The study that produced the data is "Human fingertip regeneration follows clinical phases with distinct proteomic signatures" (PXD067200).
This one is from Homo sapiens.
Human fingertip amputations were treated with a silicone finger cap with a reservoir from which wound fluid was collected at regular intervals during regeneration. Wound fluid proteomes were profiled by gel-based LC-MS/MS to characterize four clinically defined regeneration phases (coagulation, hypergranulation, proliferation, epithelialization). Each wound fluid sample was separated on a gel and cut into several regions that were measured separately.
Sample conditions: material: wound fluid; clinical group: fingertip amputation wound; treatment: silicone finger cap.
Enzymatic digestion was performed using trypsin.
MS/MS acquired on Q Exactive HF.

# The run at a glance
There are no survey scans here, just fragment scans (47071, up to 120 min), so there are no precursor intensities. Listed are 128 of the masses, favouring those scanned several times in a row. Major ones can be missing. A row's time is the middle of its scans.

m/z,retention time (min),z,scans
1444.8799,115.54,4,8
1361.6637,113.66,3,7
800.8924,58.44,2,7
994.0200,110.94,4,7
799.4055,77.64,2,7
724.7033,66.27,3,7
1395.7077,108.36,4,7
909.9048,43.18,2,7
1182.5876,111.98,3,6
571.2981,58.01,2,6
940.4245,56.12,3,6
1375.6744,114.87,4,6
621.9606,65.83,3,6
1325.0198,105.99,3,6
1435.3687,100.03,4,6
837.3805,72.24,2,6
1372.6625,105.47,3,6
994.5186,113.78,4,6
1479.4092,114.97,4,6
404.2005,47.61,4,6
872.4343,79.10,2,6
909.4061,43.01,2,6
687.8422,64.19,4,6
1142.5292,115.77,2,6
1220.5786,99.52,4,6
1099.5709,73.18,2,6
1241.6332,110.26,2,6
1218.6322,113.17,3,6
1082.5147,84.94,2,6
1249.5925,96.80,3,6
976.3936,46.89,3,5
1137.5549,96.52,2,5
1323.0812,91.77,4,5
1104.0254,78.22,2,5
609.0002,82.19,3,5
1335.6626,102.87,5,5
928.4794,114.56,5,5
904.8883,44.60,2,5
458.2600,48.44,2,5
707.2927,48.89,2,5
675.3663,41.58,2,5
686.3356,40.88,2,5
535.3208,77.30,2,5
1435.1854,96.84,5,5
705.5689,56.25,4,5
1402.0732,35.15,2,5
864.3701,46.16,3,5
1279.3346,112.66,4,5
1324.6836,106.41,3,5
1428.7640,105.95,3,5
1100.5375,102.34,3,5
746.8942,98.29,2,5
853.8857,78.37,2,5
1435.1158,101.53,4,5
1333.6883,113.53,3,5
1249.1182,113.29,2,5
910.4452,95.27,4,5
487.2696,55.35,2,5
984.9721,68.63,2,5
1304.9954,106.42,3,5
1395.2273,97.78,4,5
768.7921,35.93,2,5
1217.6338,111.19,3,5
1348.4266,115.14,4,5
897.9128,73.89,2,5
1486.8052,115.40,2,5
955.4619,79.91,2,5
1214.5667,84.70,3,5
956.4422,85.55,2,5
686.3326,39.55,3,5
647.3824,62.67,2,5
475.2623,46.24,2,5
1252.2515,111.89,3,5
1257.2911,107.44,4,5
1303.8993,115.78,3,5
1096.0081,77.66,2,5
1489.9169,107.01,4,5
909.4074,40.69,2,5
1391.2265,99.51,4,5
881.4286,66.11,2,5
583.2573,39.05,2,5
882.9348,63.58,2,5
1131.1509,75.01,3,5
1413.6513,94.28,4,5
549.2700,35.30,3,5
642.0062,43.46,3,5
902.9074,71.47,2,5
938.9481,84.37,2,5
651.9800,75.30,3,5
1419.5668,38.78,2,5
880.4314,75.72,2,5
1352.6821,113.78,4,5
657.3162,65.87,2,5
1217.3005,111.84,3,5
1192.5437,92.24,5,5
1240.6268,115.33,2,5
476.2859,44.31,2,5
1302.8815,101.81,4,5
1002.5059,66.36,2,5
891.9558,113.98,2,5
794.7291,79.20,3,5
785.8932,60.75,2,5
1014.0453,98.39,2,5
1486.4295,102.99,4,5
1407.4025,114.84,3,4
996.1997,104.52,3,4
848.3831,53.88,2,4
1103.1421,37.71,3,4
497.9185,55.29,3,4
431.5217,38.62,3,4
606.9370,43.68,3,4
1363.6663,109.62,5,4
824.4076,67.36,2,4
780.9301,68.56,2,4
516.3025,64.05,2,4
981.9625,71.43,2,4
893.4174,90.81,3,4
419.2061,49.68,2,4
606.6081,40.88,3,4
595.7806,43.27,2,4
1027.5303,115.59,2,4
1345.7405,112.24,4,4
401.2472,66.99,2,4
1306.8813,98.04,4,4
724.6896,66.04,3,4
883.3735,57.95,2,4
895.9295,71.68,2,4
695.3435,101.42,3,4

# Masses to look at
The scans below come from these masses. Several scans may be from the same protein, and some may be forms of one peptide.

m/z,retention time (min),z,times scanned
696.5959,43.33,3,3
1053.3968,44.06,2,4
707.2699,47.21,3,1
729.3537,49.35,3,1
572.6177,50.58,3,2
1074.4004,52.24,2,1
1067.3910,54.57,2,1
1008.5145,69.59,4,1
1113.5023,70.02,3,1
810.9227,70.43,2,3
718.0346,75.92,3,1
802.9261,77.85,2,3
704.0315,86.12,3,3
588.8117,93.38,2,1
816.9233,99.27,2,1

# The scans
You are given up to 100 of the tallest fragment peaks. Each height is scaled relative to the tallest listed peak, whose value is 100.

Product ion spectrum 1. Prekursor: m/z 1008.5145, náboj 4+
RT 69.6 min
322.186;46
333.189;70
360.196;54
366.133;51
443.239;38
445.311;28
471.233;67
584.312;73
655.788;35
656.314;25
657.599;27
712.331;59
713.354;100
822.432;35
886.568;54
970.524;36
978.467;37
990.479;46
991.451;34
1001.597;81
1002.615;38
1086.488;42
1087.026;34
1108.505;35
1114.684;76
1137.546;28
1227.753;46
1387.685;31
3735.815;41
Best hit: SFVHLEPM[Oxidation]SHELPC[Carbamidomethyl]GHTQTVQAHYILN[Deamidated]GGTLLGLKK isolated at M+1 - 0.90
Protein: Alpha-2-macroglobulin (A2M, P01023)
Explained peaks: 445.311 is y4+, 886.568 is y9+, 1001.597 is y10+, 1114.684 is y11+, 1227.753 is y12+, 471.233 is b4+, 584.312 is b5+, 713.354 is b6+, 655.788 is b11++, 712.331 is b12++, 443.239 is a4+

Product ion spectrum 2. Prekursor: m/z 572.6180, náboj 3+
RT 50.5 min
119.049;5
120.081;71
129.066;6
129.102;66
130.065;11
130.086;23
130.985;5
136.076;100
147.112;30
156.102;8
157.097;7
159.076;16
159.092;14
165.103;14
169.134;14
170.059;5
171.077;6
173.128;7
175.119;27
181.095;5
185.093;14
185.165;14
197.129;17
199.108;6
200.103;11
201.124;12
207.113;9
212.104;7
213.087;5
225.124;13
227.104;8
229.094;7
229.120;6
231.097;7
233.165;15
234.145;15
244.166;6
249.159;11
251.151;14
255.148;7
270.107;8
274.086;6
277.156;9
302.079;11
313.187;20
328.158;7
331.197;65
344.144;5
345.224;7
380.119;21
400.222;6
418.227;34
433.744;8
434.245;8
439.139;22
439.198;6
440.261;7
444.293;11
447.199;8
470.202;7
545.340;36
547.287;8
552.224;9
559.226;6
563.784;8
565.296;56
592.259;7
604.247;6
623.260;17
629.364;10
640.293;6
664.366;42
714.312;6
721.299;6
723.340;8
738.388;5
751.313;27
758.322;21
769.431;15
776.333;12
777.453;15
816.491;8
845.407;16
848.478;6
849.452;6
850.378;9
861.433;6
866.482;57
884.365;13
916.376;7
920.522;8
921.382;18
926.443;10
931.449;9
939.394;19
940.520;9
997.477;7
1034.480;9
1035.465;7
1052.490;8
Best hit: EEAHHTAYLVFSPSK - 0.99
Protein: Alpha-2-macroglobulin (A2M, P01023)
Explained peaks: 147.112 is y1+, 234.145 is y2+, 331.197 is y3+, 418.227 is y4+, 565.296 is y5+, 664.366 is y6+, 777.453 is y7+, 940.520 is y8+, 604.247 is b5+, 776.333 is b7+, 939.394 is b8+, 470.202 is b8++, 1052.490 is b9+, 129.102 is y1-H2O+, 130.086 is y1-NH3+, 313.187 is y3-H2O+, 157.097 is y3-H2O++, 400.222 is y4-H2O+, 547.287 is y5-H2O+, 344.144 is b6-H2O++, 758.322 is b7-H2O+, 921.382 is b8-H2O+, 1034.480 is b9-H2O+, 231.097 is a2+, 185.093 is internal SP, 249.159 is internal YL-CO, 277.156 is internal YL, 120.081 is Imm-F, 136.076 is Imm-Y

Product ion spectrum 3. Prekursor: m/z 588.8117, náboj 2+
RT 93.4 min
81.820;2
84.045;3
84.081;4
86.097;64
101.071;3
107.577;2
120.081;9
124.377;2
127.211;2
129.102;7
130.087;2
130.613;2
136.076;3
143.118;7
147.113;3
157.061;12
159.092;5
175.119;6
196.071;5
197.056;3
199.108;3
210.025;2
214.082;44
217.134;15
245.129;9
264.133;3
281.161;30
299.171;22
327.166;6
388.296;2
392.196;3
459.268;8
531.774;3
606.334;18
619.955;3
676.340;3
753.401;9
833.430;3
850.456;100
Best hit: [Formyl]-QGIPFFGQVR - 0.90
Protein: Alpha-2-macroglobulin (A2M, P01023)
Explained peaks: 175.119 is y1+, 459.268 is y4+, 606.334 is y5+, 753.401 is y6+, 850.456 is y7+, 157.061 is b1+, 214.082 is b2+, 327.166 is b3+, 833.430 is y7-NH3+, 196.071 is b2-H2O+, 197.056 is b2-NH3+, 299.171 is a3+, 217.134 is internal PF-CO, 245.129 is internal PF, 392.196 is internal PFF, 84.045 is Imm-Q-NH3, 86.097 is Imm-L/I, 101.071 is Imm-Q, 120.081 is Imm-F

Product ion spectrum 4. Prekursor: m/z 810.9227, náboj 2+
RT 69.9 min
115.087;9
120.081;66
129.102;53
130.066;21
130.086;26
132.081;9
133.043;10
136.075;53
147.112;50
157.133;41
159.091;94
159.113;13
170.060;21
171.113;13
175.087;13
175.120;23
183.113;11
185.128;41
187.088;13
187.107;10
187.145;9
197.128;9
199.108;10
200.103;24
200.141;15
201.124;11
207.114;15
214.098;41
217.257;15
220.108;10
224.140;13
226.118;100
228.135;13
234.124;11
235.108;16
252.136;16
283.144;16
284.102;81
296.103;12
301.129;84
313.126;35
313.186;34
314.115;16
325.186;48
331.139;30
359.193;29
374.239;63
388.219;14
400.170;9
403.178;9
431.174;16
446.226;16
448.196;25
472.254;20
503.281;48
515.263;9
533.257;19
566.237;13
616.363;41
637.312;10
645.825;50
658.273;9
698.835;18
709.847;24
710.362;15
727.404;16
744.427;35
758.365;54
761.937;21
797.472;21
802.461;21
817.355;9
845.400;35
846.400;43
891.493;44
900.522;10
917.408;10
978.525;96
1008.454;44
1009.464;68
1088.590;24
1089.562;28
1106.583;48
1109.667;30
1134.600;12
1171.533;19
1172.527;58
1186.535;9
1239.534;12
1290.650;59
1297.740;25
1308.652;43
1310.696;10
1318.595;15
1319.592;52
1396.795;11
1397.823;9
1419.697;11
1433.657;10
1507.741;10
Best hit: IAQW[Oxidation]QSFQLEGGLK - 0.90
Protein: Alpha-2-macroglobulin (A2M, P01023)
Explained peaks: 147.112 is y1+, 374.239 is y4+, 503.281 is y5+, 616.363 is y6+, 744.427 is y7+, 891.493 is y8+, 978.525 is y9+, 1106.583 is y10+, 1308.652 is y11+, 1507.741 is y13+, 185.128 is b2+, 313.186 is b3+, 515.263 is b4+, 129.102 is y1-H2O+, 130.086 is y1-NH3+, 727.404 is y7-NH3+, 1089.562 is y10-NH3+, 1290.650 is y11-H2O+, 645.825 is y11-H2O++, 1419.697 is y12-NH3+, 709.847 is y12-H2O++, 157.133 is a2+, 228.135 is internal GGL, 120.081 is Imm-F, 159.091 is Imm-W

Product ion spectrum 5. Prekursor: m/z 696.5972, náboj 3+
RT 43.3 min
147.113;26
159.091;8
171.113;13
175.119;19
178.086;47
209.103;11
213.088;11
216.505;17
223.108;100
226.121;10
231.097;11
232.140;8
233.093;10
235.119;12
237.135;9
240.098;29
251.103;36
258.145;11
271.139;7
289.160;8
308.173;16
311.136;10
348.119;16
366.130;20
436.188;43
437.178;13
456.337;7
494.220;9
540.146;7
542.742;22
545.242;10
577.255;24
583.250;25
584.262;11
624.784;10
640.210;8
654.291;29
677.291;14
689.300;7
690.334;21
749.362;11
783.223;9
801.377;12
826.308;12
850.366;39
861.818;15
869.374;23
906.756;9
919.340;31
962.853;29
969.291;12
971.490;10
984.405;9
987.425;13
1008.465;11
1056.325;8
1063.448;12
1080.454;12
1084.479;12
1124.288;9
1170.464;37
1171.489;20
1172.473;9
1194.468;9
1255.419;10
Best hit: YSDASD[Dehydrated]C[Carbamidomethyl]HGEDSQAFC[Carbamidomethyl]EK - 0.65; else YSDAS[Dehydrated]DC[Carbamidomethyl]HGEDSQAFC[Carbamidomethyl]EK - 0.20
Positional isomers that this scan does not fully resolve.
Protein: Alpha-2-macroglobulin (A2M, P01023)
Explained peaks for the leading candidate: 147.113 is y1+, 436.188 is y3+, 583.250 is y4+, 654.291 is y5+, 869.374 is y7+, 984.405 is y8+, 1170.464 is y10+, 826.308 is y14++, 861.818 is y15++, 919.340 is y16++, 962.853 is y17++, 251.103 is b2+, 366.130 is b3+, 258.145 is y2-H2O+, 233.093 is b2-H2O+, 348.119 is b3-H2O+, 223.108 is a2+

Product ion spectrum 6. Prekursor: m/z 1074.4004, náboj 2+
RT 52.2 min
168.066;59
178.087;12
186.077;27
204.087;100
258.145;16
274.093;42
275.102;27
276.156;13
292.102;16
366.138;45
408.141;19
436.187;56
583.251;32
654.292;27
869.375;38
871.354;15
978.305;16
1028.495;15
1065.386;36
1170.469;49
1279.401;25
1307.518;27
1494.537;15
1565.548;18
Best hit: [Acetyl]-YSDASDC[Carbamidomethyl]HGEDSQAFC[Carbamidomethyl]EK - 0.40
Protein: Alpha-2-macroglobulin (A2M, P01023), if the peptide is right
Explained peaks: 276.156 is y2+, 436.187 is y3+, 583.251 is y4+, 654.292 is y5+, 869.375 is y7+, 1170.469 is y10+, 1307.518 is y11+, 408.141 is b3+, 1279.401 is b11+, 1494.537 is b13+, 1565.548 is b14+, 258.145 is y2-H2O+, 275.102 is b2-H2O+, 178.087 is a1+, 1065.386 is parent-H2O++

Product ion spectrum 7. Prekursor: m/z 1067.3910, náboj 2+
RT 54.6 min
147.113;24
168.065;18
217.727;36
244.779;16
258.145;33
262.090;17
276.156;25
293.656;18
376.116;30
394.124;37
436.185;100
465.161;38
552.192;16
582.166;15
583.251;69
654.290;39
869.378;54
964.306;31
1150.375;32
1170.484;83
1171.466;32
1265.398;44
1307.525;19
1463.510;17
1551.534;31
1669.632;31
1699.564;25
Best hit: [Formyl]-YSDASDC[Carbamidomethyl]HGEDSQAFC[Carbamidomethyl]EK - 0.85
Protein: Alpha-2-macroglobulin (A2M, P01023)
Explained peaks: 147.113 is y1+, 276.156 is y2+, 436.185 is y3+, 583.251 is y4+, 654.290 is y5+, 869.378 is y7+, 1170.484 is y10+, 1307.525 is y11+, 1669.632 is y14+, 394.124 is b3+, 465.161 is b4+, 552.192 is b5+, 964.306 is b8+, 1150.375 is b10+, 1265.398 is b11+, 1551.534 is b14+, 258.145 is y2-H2O+, 376.116 is b3-H2O+

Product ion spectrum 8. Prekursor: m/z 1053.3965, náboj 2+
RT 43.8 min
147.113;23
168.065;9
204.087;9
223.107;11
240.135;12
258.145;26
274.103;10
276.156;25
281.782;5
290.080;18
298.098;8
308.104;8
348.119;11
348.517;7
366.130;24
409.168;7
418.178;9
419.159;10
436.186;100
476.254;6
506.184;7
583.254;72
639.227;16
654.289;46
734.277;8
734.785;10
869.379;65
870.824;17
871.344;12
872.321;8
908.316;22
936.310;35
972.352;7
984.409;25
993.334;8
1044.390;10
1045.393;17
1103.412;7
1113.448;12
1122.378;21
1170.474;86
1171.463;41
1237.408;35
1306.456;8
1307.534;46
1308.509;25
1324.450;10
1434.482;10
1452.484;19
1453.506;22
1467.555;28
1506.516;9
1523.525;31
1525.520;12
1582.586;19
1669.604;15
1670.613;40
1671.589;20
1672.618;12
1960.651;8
Compared with scan 7, the neutral mass is about 27.99 Da lighter. Shared peaks include that scan's y2+, y3+, y4+, y5+, y7+, y10+, y11+ and y14+. Shifted by that mass: that scan's b3+ to 366.130, b8+ to 936.310, b10+ to 1122.378, b11+ to 1237.408, b14+ to 1523.525.
Best hit: YSDASDC[Carbamidomethyl]HGEDSQAFC[Carbamidomethyl]EK - 0.99
Protein: Alpha-2-macroglobulin (A2M, P01023)
Explained peaks: 147.113 is y1+, 276.156 is y2+, 436.186 is y3+, 583.254 is y4+, 654.289 is y5+, 869.379 is y7+, 984.409 is y8+, 1113.448 is y9+, 1170.474 is y10+, 1307.534 is y11+, 1467.555 is y12+, 734.277 is y12++, 1582.586 is y13+, 1669.604 is y14+, 870.824 is y15++, 366.130 is b3+, 639.227 is b6+, 936.310 is b8+, 993.334 is b9+, 1122.378 is b10+, 1237.408 is b11+, 1324.450 is b12+, 1452.484 is b13+, 1523.525 is b14+, 1670.613 is b15+, 258.145 is y2-H2O+, 418.178 is y3-H2O+, 348.119 is b3-H2O+, 419.159 is b4-H2O+, 506.184 is b5-H2O+, 1434.482 is b13-H2O+, 1506.516 is b14-NH3+, 223.107 is a2+, 908.316 is a8+, 1044.390 is parent-H2O++, 274.103 is internal SDA, 290.080 is internal C[Carbamidomethyl]E, 298.098 is internal C[Carbamidomethyl]H, 308.104 is internal FC[Carbamidomethyl], 734.785 is y12++ isotope

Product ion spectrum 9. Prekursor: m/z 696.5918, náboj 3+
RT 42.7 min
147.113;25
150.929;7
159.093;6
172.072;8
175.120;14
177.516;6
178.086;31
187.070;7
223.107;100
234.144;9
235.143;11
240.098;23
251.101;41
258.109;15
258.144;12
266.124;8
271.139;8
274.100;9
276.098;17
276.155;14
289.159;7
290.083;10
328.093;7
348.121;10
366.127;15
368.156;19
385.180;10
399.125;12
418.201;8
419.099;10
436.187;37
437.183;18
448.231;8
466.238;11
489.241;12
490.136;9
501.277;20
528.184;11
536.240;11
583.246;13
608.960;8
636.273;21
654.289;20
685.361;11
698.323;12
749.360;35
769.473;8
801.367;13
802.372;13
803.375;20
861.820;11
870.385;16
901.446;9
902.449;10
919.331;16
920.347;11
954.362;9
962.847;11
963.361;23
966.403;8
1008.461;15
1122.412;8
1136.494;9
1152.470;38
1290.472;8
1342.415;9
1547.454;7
Compared with scan 8, this peptide measures about 18.02 Da lighter. Recurring here: scan 8's b3+, y1+, y2+, y3+, y4+ and y5+. Moved by the same mass, divided by the ion's charge: scan 8's y8+ to 966.403, y10+ to 1152.470, y15++ to 861.820.
Best hit: YSDASDC[Carbamidomethyl]HGED[Dehydrated]SQAFC[Carbamidomethyl]EK - 0.60; else YSDASDC[Carbamidomethyl]HGEDS[Dehydrated]QAFC[Carbamidomethyl]EK - 0.20
Positional isomers that this scan does not fully resolve.
Protein: Alpha-2-macroglobulin (A2M, P01023), if the peptide is right
Explained peaks for the leading candidate: 147.113 is y1+, 276.155 is y2+, 436.187 is y3+, 583.246 is y4+, 654.289 is y5+, 966.403 is y8+, 1152.470 is y10+, 861.820 is y15++, 919.331 is y16++, 962.847 is y17++, 251.101 is b2+, 366.127 is b3+, 258.144 is y2-H2O+, 636.273 is y5-H2O+, 954.362 is y17-NH3++, 348.121 is b3-H2O+, 223.107 is a2+, 274.100 is internal SDA

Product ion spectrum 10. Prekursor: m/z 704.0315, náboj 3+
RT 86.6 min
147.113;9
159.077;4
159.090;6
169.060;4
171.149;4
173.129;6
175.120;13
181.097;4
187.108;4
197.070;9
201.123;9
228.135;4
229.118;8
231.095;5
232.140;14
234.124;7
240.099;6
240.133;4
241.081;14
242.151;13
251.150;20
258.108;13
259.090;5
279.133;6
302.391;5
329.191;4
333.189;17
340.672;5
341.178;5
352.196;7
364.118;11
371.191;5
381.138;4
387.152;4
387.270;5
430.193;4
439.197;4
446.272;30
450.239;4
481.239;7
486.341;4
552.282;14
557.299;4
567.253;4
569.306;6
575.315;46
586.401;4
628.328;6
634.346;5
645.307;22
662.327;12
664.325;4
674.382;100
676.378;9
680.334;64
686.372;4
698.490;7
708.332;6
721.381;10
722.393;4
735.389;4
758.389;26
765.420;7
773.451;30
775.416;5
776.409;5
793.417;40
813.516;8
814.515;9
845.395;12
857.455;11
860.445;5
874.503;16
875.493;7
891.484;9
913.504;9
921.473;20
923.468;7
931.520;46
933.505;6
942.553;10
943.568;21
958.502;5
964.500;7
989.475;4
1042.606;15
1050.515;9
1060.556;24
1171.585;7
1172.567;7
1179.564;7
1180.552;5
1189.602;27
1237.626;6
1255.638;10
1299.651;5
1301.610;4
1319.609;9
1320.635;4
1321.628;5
Best hit: LHTEAQIQEEGTVVELTGR - 0.99
Protein: Alpha-2-macroglobulin (A2M, P01023)
Explained peaks: 175.120 is y1+, 232.140 is y2+, 333.189 is y3+, 446.272 is y4+, 575.315 is y5+, 674.382 is y6+, 773.451 is y7+, 874.503 is y8+, 931.520 is y9+, 1060.556 is y10+, 1189.602 is y11+, 251.150 is b2+, 352.196 is b3+, 481.239 is b4+, 552.282 is b5+, 680.334 is b6+, 340.672 is b6++, 793.417 is b7+, 921.473 is b8+, 1050.515 is b9+, 1179.564 is b10+, 557.299 is y5-H2O+, 913.504 is y9-H2O+, 1171.585 is y11-H2O+, 1172.567 is y11-NH3+, 1299.651 is y12-H2O+, 662.327 is b6-H2O+, 775.416 is b7-H2O+, 1319.609 is b12-H2O+, 765.420 is a7+, 159.077 is internal GT, 173.129 is internal TV-CO, 201.123 is internal TV, 229.118 is internal VE, 240.099 is internal QE-H2O, 241.081 is internal EE-H2O, 242.151 is internal QI, 258.108 is internal QE, 259.090 is internal EE, 371.191 is internal IQE, 387.152 is internal QEE, 430.193 is internal TEAQ

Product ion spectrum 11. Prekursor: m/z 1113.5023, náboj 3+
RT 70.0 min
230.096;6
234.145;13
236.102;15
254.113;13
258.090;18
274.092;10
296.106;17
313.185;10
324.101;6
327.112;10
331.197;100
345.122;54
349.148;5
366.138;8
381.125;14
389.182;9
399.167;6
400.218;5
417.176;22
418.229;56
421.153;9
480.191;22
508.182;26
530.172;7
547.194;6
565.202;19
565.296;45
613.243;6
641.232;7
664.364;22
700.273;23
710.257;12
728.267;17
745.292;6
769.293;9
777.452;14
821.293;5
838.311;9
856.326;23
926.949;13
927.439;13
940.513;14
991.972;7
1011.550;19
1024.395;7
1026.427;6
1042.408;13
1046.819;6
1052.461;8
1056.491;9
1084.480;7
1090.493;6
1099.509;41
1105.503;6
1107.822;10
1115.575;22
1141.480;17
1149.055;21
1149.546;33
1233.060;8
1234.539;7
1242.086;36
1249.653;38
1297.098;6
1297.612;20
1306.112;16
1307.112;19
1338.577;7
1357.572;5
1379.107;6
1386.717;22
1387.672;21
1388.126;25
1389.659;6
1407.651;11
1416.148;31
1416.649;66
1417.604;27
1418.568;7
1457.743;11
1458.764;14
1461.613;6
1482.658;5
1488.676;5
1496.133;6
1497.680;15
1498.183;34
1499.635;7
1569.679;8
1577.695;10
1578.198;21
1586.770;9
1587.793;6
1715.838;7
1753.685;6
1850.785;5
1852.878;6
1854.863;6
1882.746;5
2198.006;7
Against scan 2, the neutral mass is about 1622.65 Da heavier. Recurring here: that scan's y2+, y3+, y4+, y5+, y6+, y7+ and y8+.
Best hit: SPC[Carbamidomethyl]YGYQWVSEEHEEAHHTAYLVFSPSK - 0.99
Protein: Alpha-2-macroglobulin (A2M, P01023)
Explained peaks: 234.145 is y2+, 331.197 is y3+, 418.229 is y4+, 565.296 is y5+, 664.364 is y6+, 777.452 is y7+, 940.513 is y8+, 1011.550 is y9+, 1249.653 is y11+, 1386.717 is y12+, 1457.743 is y13+, 1586.770 is y14+, 1715.838 is y15+, 1852.878 is y16+, 926.949 is y16++, 2198.006 is y19+, 1099.509 is y19++, 1149.055 is y20++, 1242.086 is y21++, 1306.112 is y22++, 1416.148 is y24++, 1497.680 is y25++, 1577.695 is y26++, 1084.480 is y27+++, 345.122 is b3+, 508.182 is b4+, 565.202 is b5+, 728.267 is b6+, 856.326 is b7+, 1042.408 is b8+, 1141.480 is b9+, 1357.572 is b11+, 313.185 is y3-H2O+, 400.218 is y4-H2O+, 1090.493 is y19-H2O++, 1233.060 is y21-H2O++, 1297.098 is y22-H2O++, 1297.612 is y22-NH3++, 1407.651 is y24-NH3++, 1488.676 is y25-H2O++, 327.112 is b3-H2O+, 547.194 is b5-H2O+, 710.257 is b6-H2O+, 838.311 is b7-H2O+, 1024.395 is b8-H2O+, 1379.107 is b23-NH3++, 1496.133 is b25-NH3++, 480.191 is a4+, 700.273 is a6+, 1107.822 is parent-NH3+++, 230.096 is internal PC[Carbamidomethyl]-CO, 258.090 is internal PC[Carbamidomethyl], 296.106 is internal C[Carbamidomethyl]Y-CO, 324.101 is internal C[Carbamidomethyl]Y, 349.148 is internal GYQ, 381.125 is internal C[Carbamidomethyl]YG, 421.153 is internal PC[Carbamidomethyl]Y, 769.293 is internal PC[Carbamidomethyl]YGYQ, 1416.649 is y24++ isotope, 1498.183 is y25++ isotope, 1578.198 is y26++ isotope

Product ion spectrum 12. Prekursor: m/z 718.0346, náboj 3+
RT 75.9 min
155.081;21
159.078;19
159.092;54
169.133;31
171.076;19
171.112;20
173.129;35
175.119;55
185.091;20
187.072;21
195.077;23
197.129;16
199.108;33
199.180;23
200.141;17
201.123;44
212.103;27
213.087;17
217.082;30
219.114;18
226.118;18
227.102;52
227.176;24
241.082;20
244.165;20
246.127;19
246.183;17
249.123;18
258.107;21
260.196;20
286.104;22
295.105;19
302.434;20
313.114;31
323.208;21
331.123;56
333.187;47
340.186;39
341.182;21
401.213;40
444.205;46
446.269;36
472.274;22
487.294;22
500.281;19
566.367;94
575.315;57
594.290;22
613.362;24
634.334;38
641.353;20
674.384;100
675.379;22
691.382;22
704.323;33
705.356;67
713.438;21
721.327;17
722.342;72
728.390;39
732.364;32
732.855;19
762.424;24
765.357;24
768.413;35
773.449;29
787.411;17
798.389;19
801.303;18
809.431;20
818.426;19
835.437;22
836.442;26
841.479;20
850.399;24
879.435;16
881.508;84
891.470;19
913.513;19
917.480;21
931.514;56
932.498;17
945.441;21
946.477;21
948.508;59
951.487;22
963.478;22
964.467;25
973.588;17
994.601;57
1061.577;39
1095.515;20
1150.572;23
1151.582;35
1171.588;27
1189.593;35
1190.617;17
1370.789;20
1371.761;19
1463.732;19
Best hit: unknown

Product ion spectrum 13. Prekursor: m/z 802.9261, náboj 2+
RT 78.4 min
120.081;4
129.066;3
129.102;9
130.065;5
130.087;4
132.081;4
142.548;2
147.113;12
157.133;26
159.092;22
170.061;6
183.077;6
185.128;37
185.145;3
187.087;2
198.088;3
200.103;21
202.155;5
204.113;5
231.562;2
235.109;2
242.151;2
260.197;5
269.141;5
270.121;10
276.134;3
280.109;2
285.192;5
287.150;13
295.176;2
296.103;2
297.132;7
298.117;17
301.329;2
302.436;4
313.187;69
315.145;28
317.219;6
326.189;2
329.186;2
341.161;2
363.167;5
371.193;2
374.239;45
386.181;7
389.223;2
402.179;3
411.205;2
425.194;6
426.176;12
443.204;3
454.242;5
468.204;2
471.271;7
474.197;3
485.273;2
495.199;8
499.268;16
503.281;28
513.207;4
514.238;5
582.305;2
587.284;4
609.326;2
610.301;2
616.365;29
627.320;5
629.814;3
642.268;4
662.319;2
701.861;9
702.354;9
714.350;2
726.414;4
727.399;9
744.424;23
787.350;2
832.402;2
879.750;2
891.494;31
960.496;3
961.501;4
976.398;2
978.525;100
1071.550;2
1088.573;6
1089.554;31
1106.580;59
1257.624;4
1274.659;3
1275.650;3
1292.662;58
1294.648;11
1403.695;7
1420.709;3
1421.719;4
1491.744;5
Against scan 4, the neutral mass is about 15.99 Da lighter. Shared peaks include scan 4's y1+, y4+, y5+, y6+, y7+, y8+, y9+ and y10+. Moved by the same mass: scan 4's b4+ to 499.268, y11+ to 1292.662, y13+ to 1491.744.
Best hit: IAQWQSFQLEGGLK - 0.99
Protein: Alpha-2-macroglobulin (A2M, P01023)
Explained peaks: 147.113 is y1+, 260.197 is y2+, 317.219 is y3+, 374.239 is y4+, 503.281 is y5+, 616.365 is y6+, 744.424 is y7+, 891.494 is y8+, 978.525 is y9+, 1106.580 is y10+, 1292.662 is y11+, 1420.709 is y12+, 1491.744 is y13+, 185.128 is b2+, 313.187 is b3+, 499.268 is b4+, 627.320 is b5+, 714.350 is b6+, 129.102 is y1-H2O+, 130.087 is y1-NH3+, 485.273 is y5-H2O+, 726.414 is y7-H2O+, 727.399 is y7-NH3+, 961.501 is y9-NH3+, 1088.573 is y10-H2O+, 1089.554 is y10-NH3+, 1274.659 is y11-H2O+, 1403.695 is y12-NH3+, 701.861 is y12-H2O++, 702.354 is y12-NH3++, 295.176 is b3-H2O+, 610.301 is b5-NH3+, 157.133 is a2+, 285.192 is a3+, 471.271 is a4+, 200.103 is internal AQ, 235.109 is internal SF, 242.151 is internal QL, 276.134 is internal FQ, 287.150 is internal QW-CO, 315.145 is internal QW, 363.167 is internal QSF, 371.193 is internal QLE, 386.181 is internal AQW, 402.179 is internal WQS, 443.204 is internal QWQ, 514.238 is internal AQWQ, 120.081 is Imm-F, 159.092 is Imm-W, 1421.719 is y12+ isotope

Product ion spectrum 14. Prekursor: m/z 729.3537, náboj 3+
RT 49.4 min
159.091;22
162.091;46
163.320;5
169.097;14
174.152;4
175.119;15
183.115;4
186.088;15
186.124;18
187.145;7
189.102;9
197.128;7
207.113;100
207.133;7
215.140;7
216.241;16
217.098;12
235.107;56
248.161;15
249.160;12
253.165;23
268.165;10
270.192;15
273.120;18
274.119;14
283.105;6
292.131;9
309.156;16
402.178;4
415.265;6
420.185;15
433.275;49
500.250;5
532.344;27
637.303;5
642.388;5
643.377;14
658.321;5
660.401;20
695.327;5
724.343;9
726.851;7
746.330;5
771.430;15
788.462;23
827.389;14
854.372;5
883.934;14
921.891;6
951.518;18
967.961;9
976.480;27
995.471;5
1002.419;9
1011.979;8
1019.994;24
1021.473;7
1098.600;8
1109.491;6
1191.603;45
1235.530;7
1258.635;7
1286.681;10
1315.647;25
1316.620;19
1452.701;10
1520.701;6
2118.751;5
Best hit: FSGQLNSHGC[Carbamidomethyl]FYQQVK[Carbamidomethyl]TK - 0.90
Protein: Alpha-2-macroglobulin (A2M, P01023)
Explained peaks: 248.161 is y2+, 433.275 is y3+, 532.344 is y4+, 660.401 is y5+, 788.462 is y6+, 951.518 is y7+, 1098.600 is y8+, 1258.635 is y9+, 1315.647 is y10+, 658.321 is y10++, 1452.701 is y11+, 726.851 is y11++, 827.389 is y13++, 883.934 is y14++, 976.480 is y16++, 1019.994 is y17++, 235.107 is b2+, 292.131 is b3+, 420.185 is b4+, 1235.530 is b11+, 415.265 is y3-H2O+, 642.388 is y5-H2O+, 643.377 is y5-NH3+, 771.430 is y6-NH3+, 967.961 is y16-NH3++, 217.098 is b2-H2O+, 274.119 is b3-H2O+, 402.178 is b4-H2O+, 854.372 is b8-NH3+, 1011.979 is b17-NH3++, 207.113 is a2+, 186.088 is internal GQ, 273.120 is internal SGQ

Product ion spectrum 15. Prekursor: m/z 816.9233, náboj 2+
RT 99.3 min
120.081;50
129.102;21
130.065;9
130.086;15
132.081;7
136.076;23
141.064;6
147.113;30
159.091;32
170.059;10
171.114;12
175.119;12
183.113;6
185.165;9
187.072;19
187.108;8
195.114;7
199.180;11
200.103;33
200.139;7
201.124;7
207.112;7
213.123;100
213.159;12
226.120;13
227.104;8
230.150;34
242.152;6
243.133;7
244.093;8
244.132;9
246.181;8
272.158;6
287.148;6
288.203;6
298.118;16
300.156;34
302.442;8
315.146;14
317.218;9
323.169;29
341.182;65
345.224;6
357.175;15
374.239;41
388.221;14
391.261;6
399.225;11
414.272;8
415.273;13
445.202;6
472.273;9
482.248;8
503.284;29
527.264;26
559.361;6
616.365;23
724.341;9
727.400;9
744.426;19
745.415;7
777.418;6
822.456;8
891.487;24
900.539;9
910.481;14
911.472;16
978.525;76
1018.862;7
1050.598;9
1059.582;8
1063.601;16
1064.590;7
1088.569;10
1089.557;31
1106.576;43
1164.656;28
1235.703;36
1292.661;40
Against scan 13, this peptide measures about 27.99 Da heavier. The peaks in common include that scan's y4+, y5+, y6+, y7+, y8+, y9+, y10+ and y11+. Shifted by that mass: that scan's b2+ to 213.123, b3+ to 341.182, b4+ to 527.264.
Best hit: [Formyl]-IAQWQSFQLEGGLK - 0.85
Protein: Alpha-2-macroglobulin (A2M, P01023)
Explained peaks: 147.113 is y1+, 317.218 is y3+, 374.239 is y4+, 503.284 is y5+, 616.365 is y6+, 744.426 is y7+, 891.487 is y8+, 978.525 is y9+, 1106.576 is y10+, 1292.661 is y11+, 213.123 is b2+, 341.182 is b3+, 527.264 is b4+, 129.102 is y1-H2O+, 130.086 is y1-NH3+, 727.400 is y7-NH3+, 1088.569 is y10-H2O+, 1089.557 is y10-NH3+, 195.114 is b2-H2O+, 323.169 is b3-H2O+, 724.341 is b6-H2O+, 171.114 is internal GL, 187.072 is internal EG, 200.103 is internal AQ, 242.152 is internal QL, 243.133 is internal LE, 244.093 is internal EGG, 287.148 is internal QW-CO, 300.156 is internal LEG, 315.146 is internal QW, 357.175 is internal LEGG, 120.081 is Imm-F, 159.091 is Imm-W

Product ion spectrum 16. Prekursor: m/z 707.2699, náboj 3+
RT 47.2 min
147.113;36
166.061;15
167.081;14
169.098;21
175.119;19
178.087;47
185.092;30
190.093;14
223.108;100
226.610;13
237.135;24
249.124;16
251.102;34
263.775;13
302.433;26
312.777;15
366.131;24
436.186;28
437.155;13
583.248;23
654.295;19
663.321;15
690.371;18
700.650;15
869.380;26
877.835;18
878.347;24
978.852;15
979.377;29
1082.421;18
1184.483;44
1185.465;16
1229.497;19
Compared with scan 8, this peptide measures about 14.01 Da heavier. Recurring here: scan 8's b3+, y1+, y3+, y4+, y5+ and y7+. Shifted by that mass, divided by the ion's charge: scan 8's y10+ to 1184.483, y15++ to 877.835.
Best hit: YSDASDC[Carbamidomethyl]HGE[Methyl]DSQAFC[Carbamidomethyl]EK - 0.60; else YSDASDC[Carbamidomethyl]HGED[Methyl]SQAFC[Carbamidomethyl]EK - 0.25
Positional isomers that this scan does not fully resolve.
Protein: Alpha-2-macroglobulin (A2M, P01023)
Explained peaks for the leading candidate: 147.113 is y1+, 436.186 is y3+, 583.248 is y4+, 654.295 is y5+, 869.380 is y7+, 1184.483 is y10+, 877.835 is y15++, 978.852 is y17++, 251.102 is b2+, 366.131 is b3+, 223.108 is a2+

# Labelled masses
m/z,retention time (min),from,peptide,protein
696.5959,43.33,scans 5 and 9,YSDASD[Dehydrated]C[Carbamidomethyl]HGEDSQAFC[Carbamidomethyl]EK (site uncertain),A2M
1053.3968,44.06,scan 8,YSDASDC[Carbamidomethyl]HGEDSQAFC[Carbamidomethyl]EK,A2M
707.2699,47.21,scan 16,YSDASDC[Carbamidomethyl]HGE[Methyl]DSQAFC[Carbamidomethyl]EK (site uncertain),A2M
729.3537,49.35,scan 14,FSGQLNSHGC[Carbamidomethyl]FYQQVK[Carbamidomethyl]TK,A2M
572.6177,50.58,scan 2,EEAHHTAYLVFSPSK,A2M
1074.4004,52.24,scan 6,[Acetyl]-YSDASDC[Carbamidomethyl]HGEDSQAFC[Carbamidomethyl]EK (only a guess),"A2M, if the peptide is right"
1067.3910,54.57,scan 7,[Formyl]-YSDASDC[Carbamidomethyl]HGEDSQAFC[Carbamidomethyl]EK,A2M
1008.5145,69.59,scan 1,SFVHLEPM[Oxidation]SHELPC[Carbamidomethyl]GHTQTVQAHYILN[Deamidated]GGTLLGLKK isolated at M+1,A2M
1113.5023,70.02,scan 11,SPC[Carbamidomethyl]YGYQWVSEEHEEAHHTAYLVFSPSK,A2M
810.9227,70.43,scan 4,IAQW[Oxidation]QSFQLEGGLK,A2M
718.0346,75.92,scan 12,unassigned,-
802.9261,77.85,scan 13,IAQWQSFQLEGGLK,A2M
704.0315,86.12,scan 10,LHTEAQIQEEGTVVELTGR,A2M
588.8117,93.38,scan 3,[Formyl]-QGIPFFGQVR,A2M
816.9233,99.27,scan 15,[Formyl]-IAQWQSFQLEGGLK,A2M

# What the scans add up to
- Scans 1, 2, 3, 4, 5, 7, 8, 10, 11, 13, 14, 15 and 16: 8 peptides of Alpha-2-macroglobulin (A2M, P01023). These scans cover residues 175-188, 272-307, 320-338, 361-370 and 429-492 of its 1474 residues. Scans 6 and 9 may belong here too.